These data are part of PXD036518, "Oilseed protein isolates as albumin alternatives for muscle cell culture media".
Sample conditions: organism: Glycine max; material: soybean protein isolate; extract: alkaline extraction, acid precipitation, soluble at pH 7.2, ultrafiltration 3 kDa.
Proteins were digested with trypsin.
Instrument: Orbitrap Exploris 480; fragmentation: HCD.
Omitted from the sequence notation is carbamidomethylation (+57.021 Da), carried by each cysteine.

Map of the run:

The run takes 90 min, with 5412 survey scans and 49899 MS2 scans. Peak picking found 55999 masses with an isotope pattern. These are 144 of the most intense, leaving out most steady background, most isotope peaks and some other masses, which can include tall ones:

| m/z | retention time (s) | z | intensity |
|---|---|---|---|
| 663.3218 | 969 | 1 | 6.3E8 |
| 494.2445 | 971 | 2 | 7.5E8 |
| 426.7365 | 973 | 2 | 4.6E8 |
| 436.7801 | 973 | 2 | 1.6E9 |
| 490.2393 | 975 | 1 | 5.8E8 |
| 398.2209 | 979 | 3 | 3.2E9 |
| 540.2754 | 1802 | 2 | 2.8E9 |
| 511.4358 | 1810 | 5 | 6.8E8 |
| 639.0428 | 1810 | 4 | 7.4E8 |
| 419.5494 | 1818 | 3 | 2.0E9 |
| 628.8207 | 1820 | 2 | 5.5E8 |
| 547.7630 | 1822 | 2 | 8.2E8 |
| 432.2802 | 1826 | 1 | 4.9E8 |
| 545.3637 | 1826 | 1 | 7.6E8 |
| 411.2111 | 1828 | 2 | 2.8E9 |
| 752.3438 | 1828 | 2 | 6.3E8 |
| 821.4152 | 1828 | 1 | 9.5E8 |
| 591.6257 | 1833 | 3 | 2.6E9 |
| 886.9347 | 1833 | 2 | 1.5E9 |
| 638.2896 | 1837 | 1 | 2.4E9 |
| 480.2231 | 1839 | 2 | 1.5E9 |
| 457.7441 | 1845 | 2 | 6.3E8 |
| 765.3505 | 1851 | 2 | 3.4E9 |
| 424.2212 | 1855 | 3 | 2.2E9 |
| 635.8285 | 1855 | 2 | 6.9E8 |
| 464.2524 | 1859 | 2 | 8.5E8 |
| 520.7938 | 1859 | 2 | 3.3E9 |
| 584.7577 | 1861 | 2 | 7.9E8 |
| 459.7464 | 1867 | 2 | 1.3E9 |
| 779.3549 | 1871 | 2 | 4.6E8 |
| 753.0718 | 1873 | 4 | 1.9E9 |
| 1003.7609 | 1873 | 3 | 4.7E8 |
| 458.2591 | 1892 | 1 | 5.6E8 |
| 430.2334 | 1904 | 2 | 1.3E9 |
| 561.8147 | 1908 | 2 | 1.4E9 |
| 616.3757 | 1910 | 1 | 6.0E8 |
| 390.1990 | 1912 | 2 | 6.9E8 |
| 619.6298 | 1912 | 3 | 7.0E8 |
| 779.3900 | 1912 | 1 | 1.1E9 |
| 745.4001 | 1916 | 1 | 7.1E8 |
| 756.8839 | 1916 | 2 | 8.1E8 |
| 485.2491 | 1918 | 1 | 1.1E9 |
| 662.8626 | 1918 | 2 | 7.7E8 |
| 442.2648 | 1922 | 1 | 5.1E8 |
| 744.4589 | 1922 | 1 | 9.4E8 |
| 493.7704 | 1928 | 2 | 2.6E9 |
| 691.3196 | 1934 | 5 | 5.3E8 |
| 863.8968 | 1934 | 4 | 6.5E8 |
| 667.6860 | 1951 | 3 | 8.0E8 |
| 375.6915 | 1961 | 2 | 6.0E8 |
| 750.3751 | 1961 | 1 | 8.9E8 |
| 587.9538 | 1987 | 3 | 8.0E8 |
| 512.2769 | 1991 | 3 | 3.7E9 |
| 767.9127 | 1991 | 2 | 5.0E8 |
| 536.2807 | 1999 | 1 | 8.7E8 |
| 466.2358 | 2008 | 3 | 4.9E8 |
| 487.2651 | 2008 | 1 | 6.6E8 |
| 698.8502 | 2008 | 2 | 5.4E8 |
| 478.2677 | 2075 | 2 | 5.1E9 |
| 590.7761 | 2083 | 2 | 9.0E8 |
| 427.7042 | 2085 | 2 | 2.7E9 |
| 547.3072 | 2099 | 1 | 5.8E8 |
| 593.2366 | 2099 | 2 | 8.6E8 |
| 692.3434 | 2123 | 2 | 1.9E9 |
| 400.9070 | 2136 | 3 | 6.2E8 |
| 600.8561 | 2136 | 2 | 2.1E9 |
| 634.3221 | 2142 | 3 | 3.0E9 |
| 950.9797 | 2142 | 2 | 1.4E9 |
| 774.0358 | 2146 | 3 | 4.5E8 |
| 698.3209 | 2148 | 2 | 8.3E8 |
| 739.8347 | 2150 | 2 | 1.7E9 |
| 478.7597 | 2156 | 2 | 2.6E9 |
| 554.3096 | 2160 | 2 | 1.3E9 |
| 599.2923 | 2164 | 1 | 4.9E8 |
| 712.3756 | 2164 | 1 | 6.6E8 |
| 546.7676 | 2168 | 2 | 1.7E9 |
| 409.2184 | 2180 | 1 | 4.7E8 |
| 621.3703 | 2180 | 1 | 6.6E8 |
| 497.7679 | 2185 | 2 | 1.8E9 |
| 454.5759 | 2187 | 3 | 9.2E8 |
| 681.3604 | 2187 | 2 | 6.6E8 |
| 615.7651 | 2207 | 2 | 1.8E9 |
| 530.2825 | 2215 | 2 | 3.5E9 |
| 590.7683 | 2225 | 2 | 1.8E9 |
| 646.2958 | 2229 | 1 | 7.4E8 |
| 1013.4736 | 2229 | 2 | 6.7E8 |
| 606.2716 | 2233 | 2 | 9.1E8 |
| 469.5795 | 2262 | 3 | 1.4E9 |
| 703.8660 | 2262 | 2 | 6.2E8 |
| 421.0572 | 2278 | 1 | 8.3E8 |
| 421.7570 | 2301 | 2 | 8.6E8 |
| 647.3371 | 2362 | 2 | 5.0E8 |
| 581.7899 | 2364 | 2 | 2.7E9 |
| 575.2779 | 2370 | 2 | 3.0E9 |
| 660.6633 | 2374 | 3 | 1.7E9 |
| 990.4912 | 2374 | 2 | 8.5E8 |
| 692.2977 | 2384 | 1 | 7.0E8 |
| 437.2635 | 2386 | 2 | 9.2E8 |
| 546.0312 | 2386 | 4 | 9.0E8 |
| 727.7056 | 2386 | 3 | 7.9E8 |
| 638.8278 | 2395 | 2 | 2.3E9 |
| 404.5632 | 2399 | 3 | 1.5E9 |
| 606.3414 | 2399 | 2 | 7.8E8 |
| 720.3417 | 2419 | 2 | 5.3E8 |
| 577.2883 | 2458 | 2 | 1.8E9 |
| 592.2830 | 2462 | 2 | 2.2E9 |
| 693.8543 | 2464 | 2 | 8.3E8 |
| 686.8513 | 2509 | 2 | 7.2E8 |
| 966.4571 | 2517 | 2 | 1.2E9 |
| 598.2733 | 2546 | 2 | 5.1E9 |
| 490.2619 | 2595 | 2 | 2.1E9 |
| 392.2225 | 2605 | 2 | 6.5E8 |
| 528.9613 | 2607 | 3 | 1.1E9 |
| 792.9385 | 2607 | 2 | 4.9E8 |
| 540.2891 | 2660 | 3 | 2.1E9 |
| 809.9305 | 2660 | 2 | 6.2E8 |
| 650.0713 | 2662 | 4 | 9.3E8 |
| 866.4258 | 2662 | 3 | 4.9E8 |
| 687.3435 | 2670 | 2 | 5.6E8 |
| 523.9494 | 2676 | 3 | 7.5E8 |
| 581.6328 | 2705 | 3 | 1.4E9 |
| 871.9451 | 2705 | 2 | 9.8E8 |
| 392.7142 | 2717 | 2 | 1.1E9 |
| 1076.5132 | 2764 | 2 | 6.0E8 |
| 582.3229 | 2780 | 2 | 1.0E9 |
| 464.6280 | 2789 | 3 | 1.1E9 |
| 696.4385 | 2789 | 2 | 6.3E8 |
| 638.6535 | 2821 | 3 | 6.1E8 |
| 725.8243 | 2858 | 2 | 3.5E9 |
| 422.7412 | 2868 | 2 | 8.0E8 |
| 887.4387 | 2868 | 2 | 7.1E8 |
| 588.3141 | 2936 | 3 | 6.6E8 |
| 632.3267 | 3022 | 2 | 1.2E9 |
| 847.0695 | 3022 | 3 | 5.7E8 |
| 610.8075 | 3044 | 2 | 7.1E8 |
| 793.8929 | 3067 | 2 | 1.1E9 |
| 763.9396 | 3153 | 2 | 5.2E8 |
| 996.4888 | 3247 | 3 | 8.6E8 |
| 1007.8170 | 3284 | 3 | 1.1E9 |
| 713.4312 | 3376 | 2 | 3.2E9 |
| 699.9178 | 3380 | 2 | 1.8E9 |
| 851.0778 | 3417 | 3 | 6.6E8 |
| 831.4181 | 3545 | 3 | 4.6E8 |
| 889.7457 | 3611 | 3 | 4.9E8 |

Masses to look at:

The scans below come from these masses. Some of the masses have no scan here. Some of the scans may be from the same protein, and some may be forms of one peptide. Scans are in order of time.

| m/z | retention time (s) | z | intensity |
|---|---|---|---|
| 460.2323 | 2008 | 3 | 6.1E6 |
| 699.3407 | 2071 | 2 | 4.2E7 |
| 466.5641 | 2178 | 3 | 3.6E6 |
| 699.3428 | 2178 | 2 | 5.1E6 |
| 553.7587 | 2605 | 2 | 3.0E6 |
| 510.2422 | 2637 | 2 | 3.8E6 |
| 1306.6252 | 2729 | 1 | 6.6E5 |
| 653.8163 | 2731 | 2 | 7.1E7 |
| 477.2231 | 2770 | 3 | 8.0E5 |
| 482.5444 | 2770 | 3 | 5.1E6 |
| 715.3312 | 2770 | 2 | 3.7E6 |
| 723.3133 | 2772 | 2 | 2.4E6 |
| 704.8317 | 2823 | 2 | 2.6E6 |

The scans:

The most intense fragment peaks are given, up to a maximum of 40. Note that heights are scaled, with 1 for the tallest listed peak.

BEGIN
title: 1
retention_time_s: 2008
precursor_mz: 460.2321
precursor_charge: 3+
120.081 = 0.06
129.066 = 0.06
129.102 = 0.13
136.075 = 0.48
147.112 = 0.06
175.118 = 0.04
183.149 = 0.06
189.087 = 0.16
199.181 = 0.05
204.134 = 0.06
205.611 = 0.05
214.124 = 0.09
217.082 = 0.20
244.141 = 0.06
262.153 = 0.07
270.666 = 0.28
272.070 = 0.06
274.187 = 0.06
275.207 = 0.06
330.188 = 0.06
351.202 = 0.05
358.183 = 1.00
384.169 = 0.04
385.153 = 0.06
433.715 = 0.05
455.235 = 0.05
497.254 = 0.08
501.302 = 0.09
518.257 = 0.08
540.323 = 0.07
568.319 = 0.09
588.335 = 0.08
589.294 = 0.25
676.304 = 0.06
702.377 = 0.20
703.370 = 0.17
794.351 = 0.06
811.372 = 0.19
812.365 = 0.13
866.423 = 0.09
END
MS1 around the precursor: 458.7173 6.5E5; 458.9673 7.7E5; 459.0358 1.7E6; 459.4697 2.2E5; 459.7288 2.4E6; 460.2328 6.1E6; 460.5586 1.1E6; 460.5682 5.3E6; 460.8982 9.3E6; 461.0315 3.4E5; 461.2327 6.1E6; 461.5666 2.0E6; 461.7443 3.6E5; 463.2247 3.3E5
Rank 1: SRNPIYS[Dehydrated]NNFGK [high]
From: Beta-conglycinin beta subunit 2 (CG-4, F7J077)
Fragment assignments: 120.081 = Imm-F, 129.102 = y1-H2O, 136.075 = Imm-Y, 147.112 = y1, 204.134 = y2, 244.141 = b2, 330.188 = a3, 351.202 = y3, 358.183 = b3, 455.235 = b4, 540.323 = a5, 568.319 = b5, 794.351 = y7-NH3, 811.372 = y7

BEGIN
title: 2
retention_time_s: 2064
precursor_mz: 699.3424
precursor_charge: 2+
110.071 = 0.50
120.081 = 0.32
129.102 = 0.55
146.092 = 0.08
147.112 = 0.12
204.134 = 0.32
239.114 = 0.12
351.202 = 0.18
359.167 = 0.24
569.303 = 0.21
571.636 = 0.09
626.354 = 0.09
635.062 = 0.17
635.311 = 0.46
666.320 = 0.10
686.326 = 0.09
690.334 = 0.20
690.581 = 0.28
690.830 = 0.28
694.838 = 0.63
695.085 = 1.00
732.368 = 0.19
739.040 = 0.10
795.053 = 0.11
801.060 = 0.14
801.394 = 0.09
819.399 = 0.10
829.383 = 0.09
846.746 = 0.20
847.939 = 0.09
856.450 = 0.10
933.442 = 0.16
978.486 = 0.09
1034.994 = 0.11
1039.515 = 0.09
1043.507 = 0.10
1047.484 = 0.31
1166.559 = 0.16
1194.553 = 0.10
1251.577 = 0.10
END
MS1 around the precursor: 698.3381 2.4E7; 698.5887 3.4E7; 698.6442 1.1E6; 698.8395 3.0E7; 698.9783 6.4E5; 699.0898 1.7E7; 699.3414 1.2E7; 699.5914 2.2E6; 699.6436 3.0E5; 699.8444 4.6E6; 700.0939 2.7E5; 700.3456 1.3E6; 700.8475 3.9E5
Relative to scan 1, the neutral mass is about 19.00 Da heavier. The peaks in common include that scan's y1, y2 and y3.
Rank 1: SRN[Deamidated]PIYSNNFGK [very high]
From: Beta-conglycinin beta subunit 2 (CG-4, F7J077)
Fragment assignments: 120.081 = Imm-F, 129.102 = y1-H2O, 147.112 = y1, 204.134 = y2, 351.202 = y3, 359.167 = b3, 569.303 = b5, 666.320 = y6, 690.334 = parent-H2O++, 690.830 = parent-NH3++, 732.368 = b6, 801.394 = b7-H2O, 819.399 = b7, 829.383 = y7, 933.442 = b8, 1039.515 = y9, 1047.484 = b9, 1166.559 = a10, 1194.553 = b10, 1251.577 = b11

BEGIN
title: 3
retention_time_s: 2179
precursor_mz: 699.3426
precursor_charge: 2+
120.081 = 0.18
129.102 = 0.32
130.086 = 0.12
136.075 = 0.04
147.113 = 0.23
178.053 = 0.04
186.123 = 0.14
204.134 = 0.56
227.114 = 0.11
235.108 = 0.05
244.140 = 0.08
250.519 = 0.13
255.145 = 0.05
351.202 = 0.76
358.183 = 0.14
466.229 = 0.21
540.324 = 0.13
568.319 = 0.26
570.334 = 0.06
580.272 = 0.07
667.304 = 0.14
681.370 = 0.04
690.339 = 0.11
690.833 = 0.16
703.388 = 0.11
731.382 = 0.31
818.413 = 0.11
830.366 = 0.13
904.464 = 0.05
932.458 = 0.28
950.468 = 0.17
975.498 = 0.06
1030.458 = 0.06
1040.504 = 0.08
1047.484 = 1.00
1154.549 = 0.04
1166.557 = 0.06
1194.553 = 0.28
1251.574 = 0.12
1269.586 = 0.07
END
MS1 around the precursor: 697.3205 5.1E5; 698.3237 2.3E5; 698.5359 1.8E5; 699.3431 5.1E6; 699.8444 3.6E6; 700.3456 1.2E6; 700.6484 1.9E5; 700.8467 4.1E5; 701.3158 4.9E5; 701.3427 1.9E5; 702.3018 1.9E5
Same precursor as scan 2, but 2 min later. A modification may sit on another residue here, which would move the fragments between the two sites. The peaks in common include scan 2's b9, b10, b11, y1, y2 and y3.
Rank 1: SRNPIYSNN[Deamidated]FGK [very high]
From: Beta-conglycinin beta subunit 2 (CG-4, F7J077)
Fragment assignments: 120.081 = Imm-F, 129.102 = y1-H2O, 130.086 = y1-NH3, 136.075 = Imm-Y, 147.113 = y1, 186.123 = y2-H2O, 204.134 = y2, 227.114 = b2-NH3, 244.140 = b2, 351.202 = y3, 358.183 = b3, 466.229 = y4, 540.324 = a5, 568.319 = b5, 580.272 = y5, 667.304 = y6, 690.339 = parent-H2O++, 690.833 = parent-NH3++, 703.388 = a6, 731.382 = b6, 818.413 = b7, 830.366 = y7, 904.464 = a8, 932.458 = b8, 1030.458 = b9-NH3, 1040.504 = y9, 1047.484 = b9, 1154.549 = y10, 1166.557 = a10, 1194.553 = b10, 1251.574 = b11

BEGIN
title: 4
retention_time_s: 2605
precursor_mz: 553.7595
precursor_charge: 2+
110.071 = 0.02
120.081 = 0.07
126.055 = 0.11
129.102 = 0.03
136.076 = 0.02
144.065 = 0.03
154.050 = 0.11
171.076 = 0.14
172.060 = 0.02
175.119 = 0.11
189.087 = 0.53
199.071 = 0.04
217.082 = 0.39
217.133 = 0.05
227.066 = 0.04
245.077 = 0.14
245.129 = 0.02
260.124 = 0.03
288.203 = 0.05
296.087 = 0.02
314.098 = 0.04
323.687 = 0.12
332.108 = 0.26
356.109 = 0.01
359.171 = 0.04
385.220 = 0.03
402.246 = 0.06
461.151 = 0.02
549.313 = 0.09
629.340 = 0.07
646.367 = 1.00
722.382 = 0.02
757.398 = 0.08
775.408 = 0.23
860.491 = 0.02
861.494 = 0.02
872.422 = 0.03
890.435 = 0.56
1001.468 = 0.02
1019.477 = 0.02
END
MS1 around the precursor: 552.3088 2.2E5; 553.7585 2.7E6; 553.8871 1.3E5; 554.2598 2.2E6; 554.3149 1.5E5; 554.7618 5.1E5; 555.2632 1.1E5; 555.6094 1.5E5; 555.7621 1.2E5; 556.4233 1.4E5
Rank 1: SEDEPFNLR [very high]
From: Beta-conglycinin beta subunit 2 (CG-4, F7J077)
Fragment assignments: 120.081 = Imm-F, 175.119 = y1, 189.087 = a2, 199.071 = b2-H2O, 217.082 = b2, 217.133 = int. PF-CO, 227.066 = int. ED-H2O, 245.077 = int. ED, 245.129 = int. PF, 288.203 = y2, 314.098 = b3-H2O, 323.687 = y5++, 332.108 = b3, 359.171 = int. PFN, 385.220 = y3-NH3, 402.246 = y3, 461.151 = b4, 549.313 = y4, 629.340 = y5-NH3, 646.367 = y5, 757.398 = y6-H2O, 775.408 = y6, 872.422 = y7-H2O, 890.435 = y7, 1001.468 = y8-H2O, 1019.477 = y8

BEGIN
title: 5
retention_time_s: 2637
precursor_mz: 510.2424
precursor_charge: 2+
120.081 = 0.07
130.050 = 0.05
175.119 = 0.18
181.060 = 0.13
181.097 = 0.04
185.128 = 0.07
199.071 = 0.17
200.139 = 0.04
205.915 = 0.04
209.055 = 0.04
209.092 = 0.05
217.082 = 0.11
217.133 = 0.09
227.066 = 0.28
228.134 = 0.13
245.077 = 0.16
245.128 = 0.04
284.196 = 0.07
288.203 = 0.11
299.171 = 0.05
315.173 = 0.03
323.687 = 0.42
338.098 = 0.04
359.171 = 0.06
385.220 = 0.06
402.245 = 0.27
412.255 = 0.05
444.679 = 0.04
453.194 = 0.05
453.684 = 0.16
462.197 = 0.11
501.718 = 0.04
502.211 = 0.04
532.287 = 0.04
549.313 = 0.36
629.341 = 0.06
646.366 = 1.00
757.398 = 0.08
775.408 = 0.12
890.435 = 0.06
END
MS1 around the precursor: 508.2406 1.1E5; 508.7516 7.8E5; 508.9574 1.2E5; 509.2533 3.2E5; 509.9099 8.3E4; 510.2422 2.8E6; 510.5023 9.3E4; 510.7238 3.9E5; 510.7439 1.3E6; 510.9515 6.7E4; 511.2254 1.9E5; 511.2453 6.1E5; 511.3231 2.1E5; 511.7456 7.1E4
Compared with scan 4, this peptide measures about 87.03 Da lighter. Shared peaks include scan 4's y1, y2, y3, y4, y5, y5++, y6 and y7. Shifted by that mass: that scan's b3 to 245.077 (b2 here).
Rank 1: EDEPFNLR [very high]
From: Beta-conglycinin beta subunit 2 (CG-4, F7J077)
Fragment assignments: 120.081 = Imm-F, 175.119 = y1, 200.139 = int. NL-CO, 217.082 = a2, 217.133 = int. PF-CO, 227.066 = b2-H2O, 228.134 = int. NL, 245.077 = b2, 245.128 = int. PF, 288.203 = y2, 315.173 = y5-NH3++, 323.687 = y5++, 359.171 = int. PFN, 385.220 = y3-NH3, 402.245 = y3, 532.287 = y4-NH3, 549.313 = y4, 629.341 = y5-NH3, 646.366 = y5, 757.398 = y6-H2O, 775.408 = y6, 890.435 = y7

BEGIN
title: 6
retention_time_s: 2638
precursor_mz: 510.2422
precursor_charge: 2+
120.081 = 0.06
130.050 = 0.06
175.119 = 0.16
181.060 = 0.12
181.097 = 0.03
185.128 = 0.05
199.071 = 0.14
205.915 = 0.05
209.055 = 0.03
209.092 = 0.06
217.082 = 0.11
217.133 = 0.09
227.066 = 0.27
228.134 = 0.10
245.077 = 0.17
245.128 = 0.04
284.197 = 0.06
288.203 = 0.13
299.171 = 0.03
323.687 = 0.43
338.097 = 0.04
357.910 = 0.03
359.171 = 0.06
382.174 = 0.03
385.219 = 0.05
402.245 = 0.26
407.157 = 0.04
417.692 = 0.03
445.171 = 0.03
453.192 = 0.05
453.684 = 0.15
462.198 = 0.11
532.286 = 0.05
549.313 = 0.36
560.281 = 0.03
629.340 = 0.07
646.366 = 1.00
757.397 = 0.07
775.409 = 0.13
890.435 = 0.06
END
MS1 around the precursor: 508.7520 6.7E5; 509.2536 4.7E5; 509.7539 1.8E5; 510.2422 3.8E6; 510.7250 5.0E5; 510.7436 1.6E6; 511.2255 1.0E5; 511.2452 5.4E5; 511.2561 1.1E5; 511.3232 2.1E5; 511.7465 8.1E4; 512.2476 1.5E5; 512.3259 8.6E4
The same precursor as scan 5 and at about the same time. Shared peaks include that scan's y1, y2, y3, y4, y5, y5++, y6 and y7.
Rank 1: EDEPFNLR [very high]
From: Beta-conglycinin beta subunit 2 (CG-4, F7J077)
Fragment assignments: 120.081 = Imm-F, 175.119 = y1, 217.082 = a2, 217.133 = int. PF-CO, 227.066 = b2-H2O, 228.134 = int. NL, 245.077 = b2, 245.128 = int. PF, 288.203 = y2, 323.687 = y5++, 359.171 = int. PFN, 385.219 = y3-NH3, 402.245 = y3, 532.286 = y4-NH3, 549.313 = y4, 629.340 = y5-NH3, 646.366 = y5, 757.397 = y6-H2O, 775.409 = y6, 890.435 = y7

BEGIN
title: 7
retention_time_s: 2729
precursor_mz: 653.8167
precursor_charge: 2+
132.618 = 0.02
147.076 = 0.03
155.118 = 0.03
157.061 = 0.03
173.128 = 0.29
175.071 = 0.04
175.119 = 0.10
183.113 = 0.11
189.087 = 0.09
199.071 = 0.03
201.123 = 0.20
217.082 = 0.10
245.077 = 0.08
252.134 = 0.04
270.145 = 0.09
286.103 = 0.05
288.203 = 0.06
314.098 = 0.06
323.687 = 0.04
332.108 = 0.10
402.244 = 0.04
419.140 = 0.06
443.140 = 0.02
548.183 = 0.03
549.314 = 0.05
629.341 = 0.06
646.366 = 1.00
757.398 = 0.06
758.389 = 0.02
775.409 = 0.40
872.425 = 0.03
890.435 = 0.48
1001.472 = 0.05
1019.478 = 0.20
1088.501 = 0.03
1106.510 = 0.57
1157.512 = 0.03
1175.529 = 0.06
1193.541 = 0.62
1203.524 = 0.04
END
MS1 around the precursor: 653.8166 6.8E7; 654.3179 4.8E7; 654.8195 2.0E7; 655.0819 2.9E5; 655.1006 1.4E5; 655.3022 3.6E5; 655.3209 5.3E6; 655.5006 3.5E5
Relative to scan 4, the neutral mass is about 200.11 Da heavier. The peaks in common include scan 4's y2, y3, y4, y5, y5++, y6, y7 and y8.
Rank 1: ISSEDEPFNLR [very high]
From: Beta-conglycinin beta subunit 2 (CG-4, F7J077)
Fragment assignments: 147.076 = int. SS-CO, 157.061 = int. SS-H2O, 173.128 = a2, 175.071 = int. SS, 175.119 = y1, 183.113 = b2-H2O, 189.087 = int. SE-CO, 199.071 = int. SE-H2O, 201.123 = b2, 217.082 = int. SE, 245.077 = int. ED, 270.145 = b3-H2O, 288.203 = y2, 314.098 = int. SED-H2O, 323.687 = y5++, 332.108 = int. SED, 402.244 = y3, 419.140 = int. SSED, 549.314 = y4, 629.341 = y5-NH3, 646.366 = y5, 757.398 = y6-H2O, 758.389 = y6-NH3, 775.409 = y6, 872.425 = y7-H2O, 890.435 = y7, 1001.472 = y8-H2O, 1019.478 = y8, 1088.501 = y9-H2O, 1106.510 = y9, 1175.529 = y10-H2O, 1193.541 = y10

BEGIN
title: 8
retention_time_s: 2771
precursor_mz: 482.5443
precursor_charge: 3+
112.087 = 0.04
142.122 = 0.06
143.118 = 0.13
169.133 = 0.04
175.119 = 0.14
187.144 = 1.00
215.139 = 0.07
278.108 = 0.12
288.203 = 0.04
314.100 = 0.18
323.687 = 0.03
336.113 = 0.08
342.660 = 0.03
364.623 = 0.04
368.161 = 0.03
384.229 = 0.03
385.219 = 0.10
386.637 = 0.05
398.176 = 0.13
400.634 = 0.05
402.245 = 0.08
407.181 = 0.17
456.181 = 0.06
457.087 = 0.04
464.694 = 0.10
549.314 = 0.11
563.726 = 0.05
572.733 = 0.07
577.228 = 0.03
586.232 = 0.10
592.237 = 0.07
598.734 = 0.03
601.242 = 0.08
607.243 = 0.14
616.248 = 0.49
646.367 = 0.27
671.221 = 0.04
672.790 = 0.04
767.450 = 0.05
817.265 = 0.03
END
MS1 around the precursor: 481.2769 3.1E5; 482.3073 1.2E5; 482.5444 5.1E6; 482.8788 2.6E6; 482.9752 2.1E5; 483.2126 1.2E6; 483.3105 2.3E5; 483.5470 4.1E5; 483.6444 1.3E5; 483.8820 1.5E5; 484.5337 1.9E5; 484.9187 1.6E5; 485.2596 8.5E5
Relative to scan 7, this peptide measures about 138.99 Da heavier. The peaks in common include that scan's y1, y2, y3, y4, y5 and y5++.
Rank 1: TISSEDEPFNLR + a calcium ion in place of two protons (+37.947 Da) (site open) [high]
From: Beta-conglycinin beta subunit 2 (CG-4, F7J077)
Fragment assignments: 112.087 = Imm-R-NH3, 175.119 = y1, 187.144 = a2, 215.139 = b2, 288.203 = y2, 323.687 = y5++, 385.219 = y3-NH3, 402.245 = y3, 456.181 = y7-NH3++, 457.087 = int. SSED[Cation:Ca], 464.694 = y7++, 549.314 = y4, 563.726 = y9-H2O++, 572.733 = y9++, 607.243 = y10-H2O++, 616.248 = y10++, 646.367 = y5, 671.221 = b6, 672.790 = y11++

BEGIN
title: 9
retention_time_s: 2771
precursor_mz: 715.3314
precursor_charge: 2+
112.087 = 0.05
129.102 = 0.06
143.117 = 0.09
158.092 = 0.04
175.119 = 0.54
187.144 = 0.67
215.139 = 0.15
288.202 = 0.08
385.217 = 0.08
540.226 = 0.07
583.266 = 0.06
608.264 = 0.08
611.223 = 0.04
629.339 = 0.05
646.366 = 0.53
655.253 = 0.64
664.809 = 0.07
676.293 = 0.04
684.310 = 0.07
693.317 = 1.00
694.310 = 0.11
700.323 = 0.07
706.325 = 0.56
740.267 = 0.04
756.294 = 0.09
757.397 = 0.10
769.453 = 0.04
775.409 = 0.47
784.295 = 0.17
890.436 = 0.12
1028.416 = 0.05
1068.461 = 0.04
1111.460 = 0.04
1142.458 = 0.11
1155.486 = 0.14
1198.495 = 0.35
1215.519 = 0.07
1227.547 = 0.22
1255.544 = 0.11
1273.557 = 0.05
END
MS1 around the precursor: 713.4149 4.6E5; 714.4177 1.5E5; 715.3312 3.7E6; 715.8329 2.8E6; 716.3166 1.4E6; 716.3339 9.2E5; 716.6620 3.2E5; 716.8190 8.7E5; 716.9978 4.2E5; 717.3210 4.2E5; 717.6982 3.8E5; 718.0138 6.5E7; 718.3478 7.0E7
Relative to scan 8, this peptide measures about 15.96 Da lighter. The peaks in common include scan 8's b2, y1, y2 and y5. Shifted by that mass, divided by the ion's charge: scan 8's b6 to 655.253, y10++ to 608.264, y11++ to 664.809.
Rank 1: TISSEDEPFNLR plus a sodium ion in place of a proton (+21.982 Da), site not determined [high]
From: Beta-conglycinin beta subunit 2 (CG-4, F7J077)
Fragment assignments: 112.087 = Imm-R-NH3, 158.092 = y1-NH3, 175.119 = y1, 187.144 = a2, 215.139 = b2, 288.202 = y2, 385.217 = y3-NH3, 540.226 = b5, 608.264 = y10++, 629.339 = y5-NH3, 646.366 = y5, 655.253 = b6, 664.809 = y11++, 706.325 = parent-H2O++, 757.397 = y6-H2O, 775.409 = y6, 784.295 = b7, 890.436 = y7, 1028.416 = b9, 1111.460 = y9-NH3, 1142.458 = b10, 1198.495 = y10-NH3, 1215.519 = y10, 1227.547 = a11, 1255.544 = b11

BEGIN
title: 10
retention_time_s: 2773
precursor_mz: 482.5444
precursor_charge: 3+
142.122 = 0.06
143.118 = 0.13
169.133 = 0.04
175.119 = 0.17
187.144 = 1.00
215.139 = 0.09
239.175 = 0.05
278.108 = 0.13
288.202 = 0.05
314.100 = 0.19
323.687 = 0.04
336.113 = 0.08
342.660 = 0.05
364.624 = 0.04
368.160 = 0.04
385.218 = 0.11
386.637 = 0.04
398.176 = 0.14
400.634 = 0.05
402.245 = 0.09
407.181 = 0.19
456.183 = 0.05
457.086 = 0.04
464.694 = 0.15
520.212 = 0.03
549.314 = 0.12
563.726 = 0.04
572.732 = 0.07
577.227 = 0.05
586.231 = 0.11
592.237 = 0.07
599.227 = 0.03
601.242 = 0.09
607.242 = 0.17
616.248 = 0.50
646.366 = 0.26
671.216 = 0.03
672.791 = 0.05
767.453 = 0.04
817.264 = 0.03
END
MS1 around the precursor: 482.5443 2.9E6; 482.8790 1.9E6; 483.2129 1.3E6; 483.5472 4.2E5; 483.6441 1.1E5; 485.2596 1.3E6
The same precursor as scan 8 and at about the same time. The peaks in common include scan 8's y3, y4, y5, y5++, y7++, y9++, y10++ and y11++.
Rank 1: TISSEDEPFNLR plus a calcium ion in place of two protons (+37.947 Da), site not determined [high]
From: Beta-conglycinin beta subunit 2 (CG-4, F7J077)
Fragment assignments: 175.119 = y1, 187.144 = a2, 215.139 = b2, 288.202 = y2, 323.687 = y5++, 385.218 = y3-NH3, 402.245 = y3, 456.183 = y7-NH3++, 457.086 = int. SSED[Cation:Ca], 464.694 = y7++, 520.212 = y8-H2O++, 549.314 = y4, 563.726 = y9-H2O++, 572.732 = y9++, 607.242 = y10-H2O++, 616.248 = y10++, 646.366 = y5, 671.216 = b6, 672.791 = y11++

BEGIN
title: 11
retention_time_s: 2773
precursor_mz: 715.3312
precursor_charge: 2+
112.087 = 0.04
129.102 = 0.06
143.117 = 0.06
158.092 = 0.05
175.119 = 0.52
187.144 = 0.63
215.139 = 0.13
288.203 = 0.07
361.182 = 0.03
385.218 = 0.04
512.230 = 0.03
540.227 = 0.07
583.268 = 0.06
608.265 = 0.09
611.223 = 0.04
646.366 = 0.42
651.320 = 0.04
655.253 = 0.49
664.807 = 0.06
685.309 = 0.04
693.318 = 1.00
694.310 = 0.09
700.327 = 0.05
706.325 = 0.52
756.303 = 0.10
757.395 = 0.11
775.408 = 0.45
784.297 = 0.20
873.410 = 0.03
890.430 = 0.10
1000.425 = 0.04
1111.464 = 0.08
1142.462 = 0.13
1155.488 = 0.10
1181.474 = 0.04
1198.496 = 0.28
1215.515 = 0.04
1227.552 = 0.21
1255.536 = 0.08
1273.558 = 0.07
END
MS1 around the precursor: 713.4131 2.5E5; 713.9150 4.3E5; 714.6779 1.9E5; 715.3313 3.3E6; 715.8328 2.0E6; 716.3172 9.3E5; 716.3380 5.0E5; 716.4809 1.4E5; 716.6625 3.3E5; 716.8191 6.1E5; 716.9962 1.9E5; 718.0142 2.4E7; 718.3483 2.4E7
Same precursor as scan 9 and at about the same time. The peaks in common include that scan's y1, y2, y5, y6, y7, y10, y10++ and y11++.
Rank 1: TISSEDEPFNLR with a sodium ion in place of a proton (+21.982 Da); the site is not settled [high]
From: Beta-conglycinin beta subunit 2 (CG-4, F7J077)
Fragment assignments: 112.087 = Imm-R-NH3, 158.092 = y1-NH3, 175.119 = y1, 187.144 = a2, 215.139 = b2, 288.203 = y2, 385.218 = y3-NH3, 512.230 = y8-H2O++, 540.227 = b5, 608.265 = y10++, 646.366 = y5, 655.253 = b6, 664.807 = y11++, 706.325 = parent-H2O++, 756.303 = a7, 757.395 = y6-H2O, 775.408 = y6, 784.297 = b7, 873.410 = y7-NH3, 890.430 = y7, 1111.464 = y9-NH3, 1142.462 = b10, 1198.496 = y10-NH3, 1215.515 = y10, 1227.552 = a11, 1255.536 = b11

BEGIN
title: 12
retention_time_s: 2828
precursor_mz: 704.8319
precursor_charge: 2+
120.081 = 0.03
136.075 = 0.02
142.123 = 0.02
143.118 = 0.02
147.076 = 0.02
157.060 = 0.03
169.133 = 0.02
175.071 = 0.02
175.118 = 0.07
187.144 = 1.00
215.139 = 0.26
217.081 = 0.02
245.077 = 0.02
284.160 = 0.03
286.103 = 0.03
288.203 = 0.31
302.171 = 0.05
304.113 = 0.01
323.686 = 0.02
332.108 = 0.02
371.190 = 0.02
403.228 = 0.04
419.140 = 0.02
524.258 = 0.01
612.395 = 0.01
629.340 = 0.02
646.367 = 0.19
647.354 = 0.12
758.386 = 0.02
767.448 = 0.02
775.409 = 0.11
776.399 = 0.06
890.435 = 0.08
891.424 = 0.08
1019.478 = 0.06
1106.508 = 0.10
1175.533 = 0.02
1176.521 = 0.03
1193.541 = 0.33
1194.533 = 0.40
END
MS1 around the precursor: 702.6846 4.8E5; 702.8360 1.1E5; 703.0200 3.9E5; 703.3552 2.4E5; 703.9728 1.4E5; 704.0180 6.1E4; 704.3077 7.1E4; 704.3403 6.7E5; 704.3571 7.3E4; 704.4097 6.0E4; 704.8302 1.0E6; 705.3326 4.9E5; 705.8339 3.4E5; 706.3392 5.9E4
Rank 1: TISSEDEPFNLR isolated at M+1 [high]
From: Beta-conglycinin beta subunit 2 (CG-4, F7J077)
Fragment assignments: 120.081 = Imm-F, 147.076 = int. SS-CO, 157.060 = int. SS-H2O, 175.071 = int. SS, 175.118 = y1, 187.144 = a2, 215.139 = b2, 217.081 = int. SE, 245.077 = int. ED, 284.160 = b3-H2O, 286.103 = int. SSE-H2O, 288.203 = y2, 302.171 = b3, 304.113 = int. SSE, 332.108 = int. SED, 371.190 = b4-H2O, 419.140 = int. SSED, 629.340 = y5-NH3, 646.367 = y5, 758.386 = y6-NH3, 775.409 = y6, 890.435 = y7, 1019.478 = y8, 1106.508 = y9, 1175.533 = y10-H2O, 1176.521 = y10-NH3, 1193.541 = y10, 1194.533 = y10 iso1

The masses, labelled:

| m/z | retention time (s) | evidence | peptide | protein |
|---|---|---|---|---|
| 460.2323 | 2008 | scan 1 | SRNPIYS[Dehydrated]NNFGK | CG-4 |
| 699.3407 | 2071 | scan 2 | SRN[Deamidated]PIYSNNFGK | CG-4 |
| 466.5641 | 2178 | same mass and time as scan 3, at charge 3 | SRNPIYSNN[Deamidated]FGK | CG-4 |
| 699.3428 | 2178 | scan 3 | SRNPIYSNN[Deamidated]FGK | CG-4 |
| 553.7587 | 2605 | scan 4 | SEDEPFNLR | CG-4 |
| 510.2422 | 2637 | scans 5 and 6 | EDEPFNLR | CG-4 |
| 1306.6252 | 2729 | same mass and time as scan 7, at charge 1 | ISSEDEPFNLR | CG-4 |
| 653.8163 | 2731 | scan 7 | ISSEDEPFNLR | CG-4 |
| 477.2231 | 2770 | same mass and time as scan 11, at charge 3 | TISSEDEPFNLR plus a sodium ion in place of a proton (+21.982 Da), site not determined | CG-4 |
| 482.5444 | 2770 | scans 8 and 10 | TISSEDEPFNLR with a calcium ion in place of two protons (+37.947 Da); the site is not settled | CG-4 |
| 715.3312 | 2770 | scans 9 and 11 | TISSEDEPFNLR + a sodium ion in place of a proton (+21.982 Da) (site open) | CG-4 |
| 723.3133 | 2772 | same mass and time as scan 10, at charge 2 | TISSEDEPFNLR and a calcium ion in place of two protons (+37.947 Da), position not fixed by the fragments | CG-4 |
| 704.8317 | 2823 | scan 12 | TISSEDEPFNLR isolated at M+1 | CG-4 |

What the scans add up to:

- Scans 1, 2, 3, 4, 5, 6, 7, 8, 9, 10, 11 and 12: 5 peptides of Beta-conglycinin beta subunit 2 (CG-4, F7J077). These scans cover residues 232-255 of its 439 residues.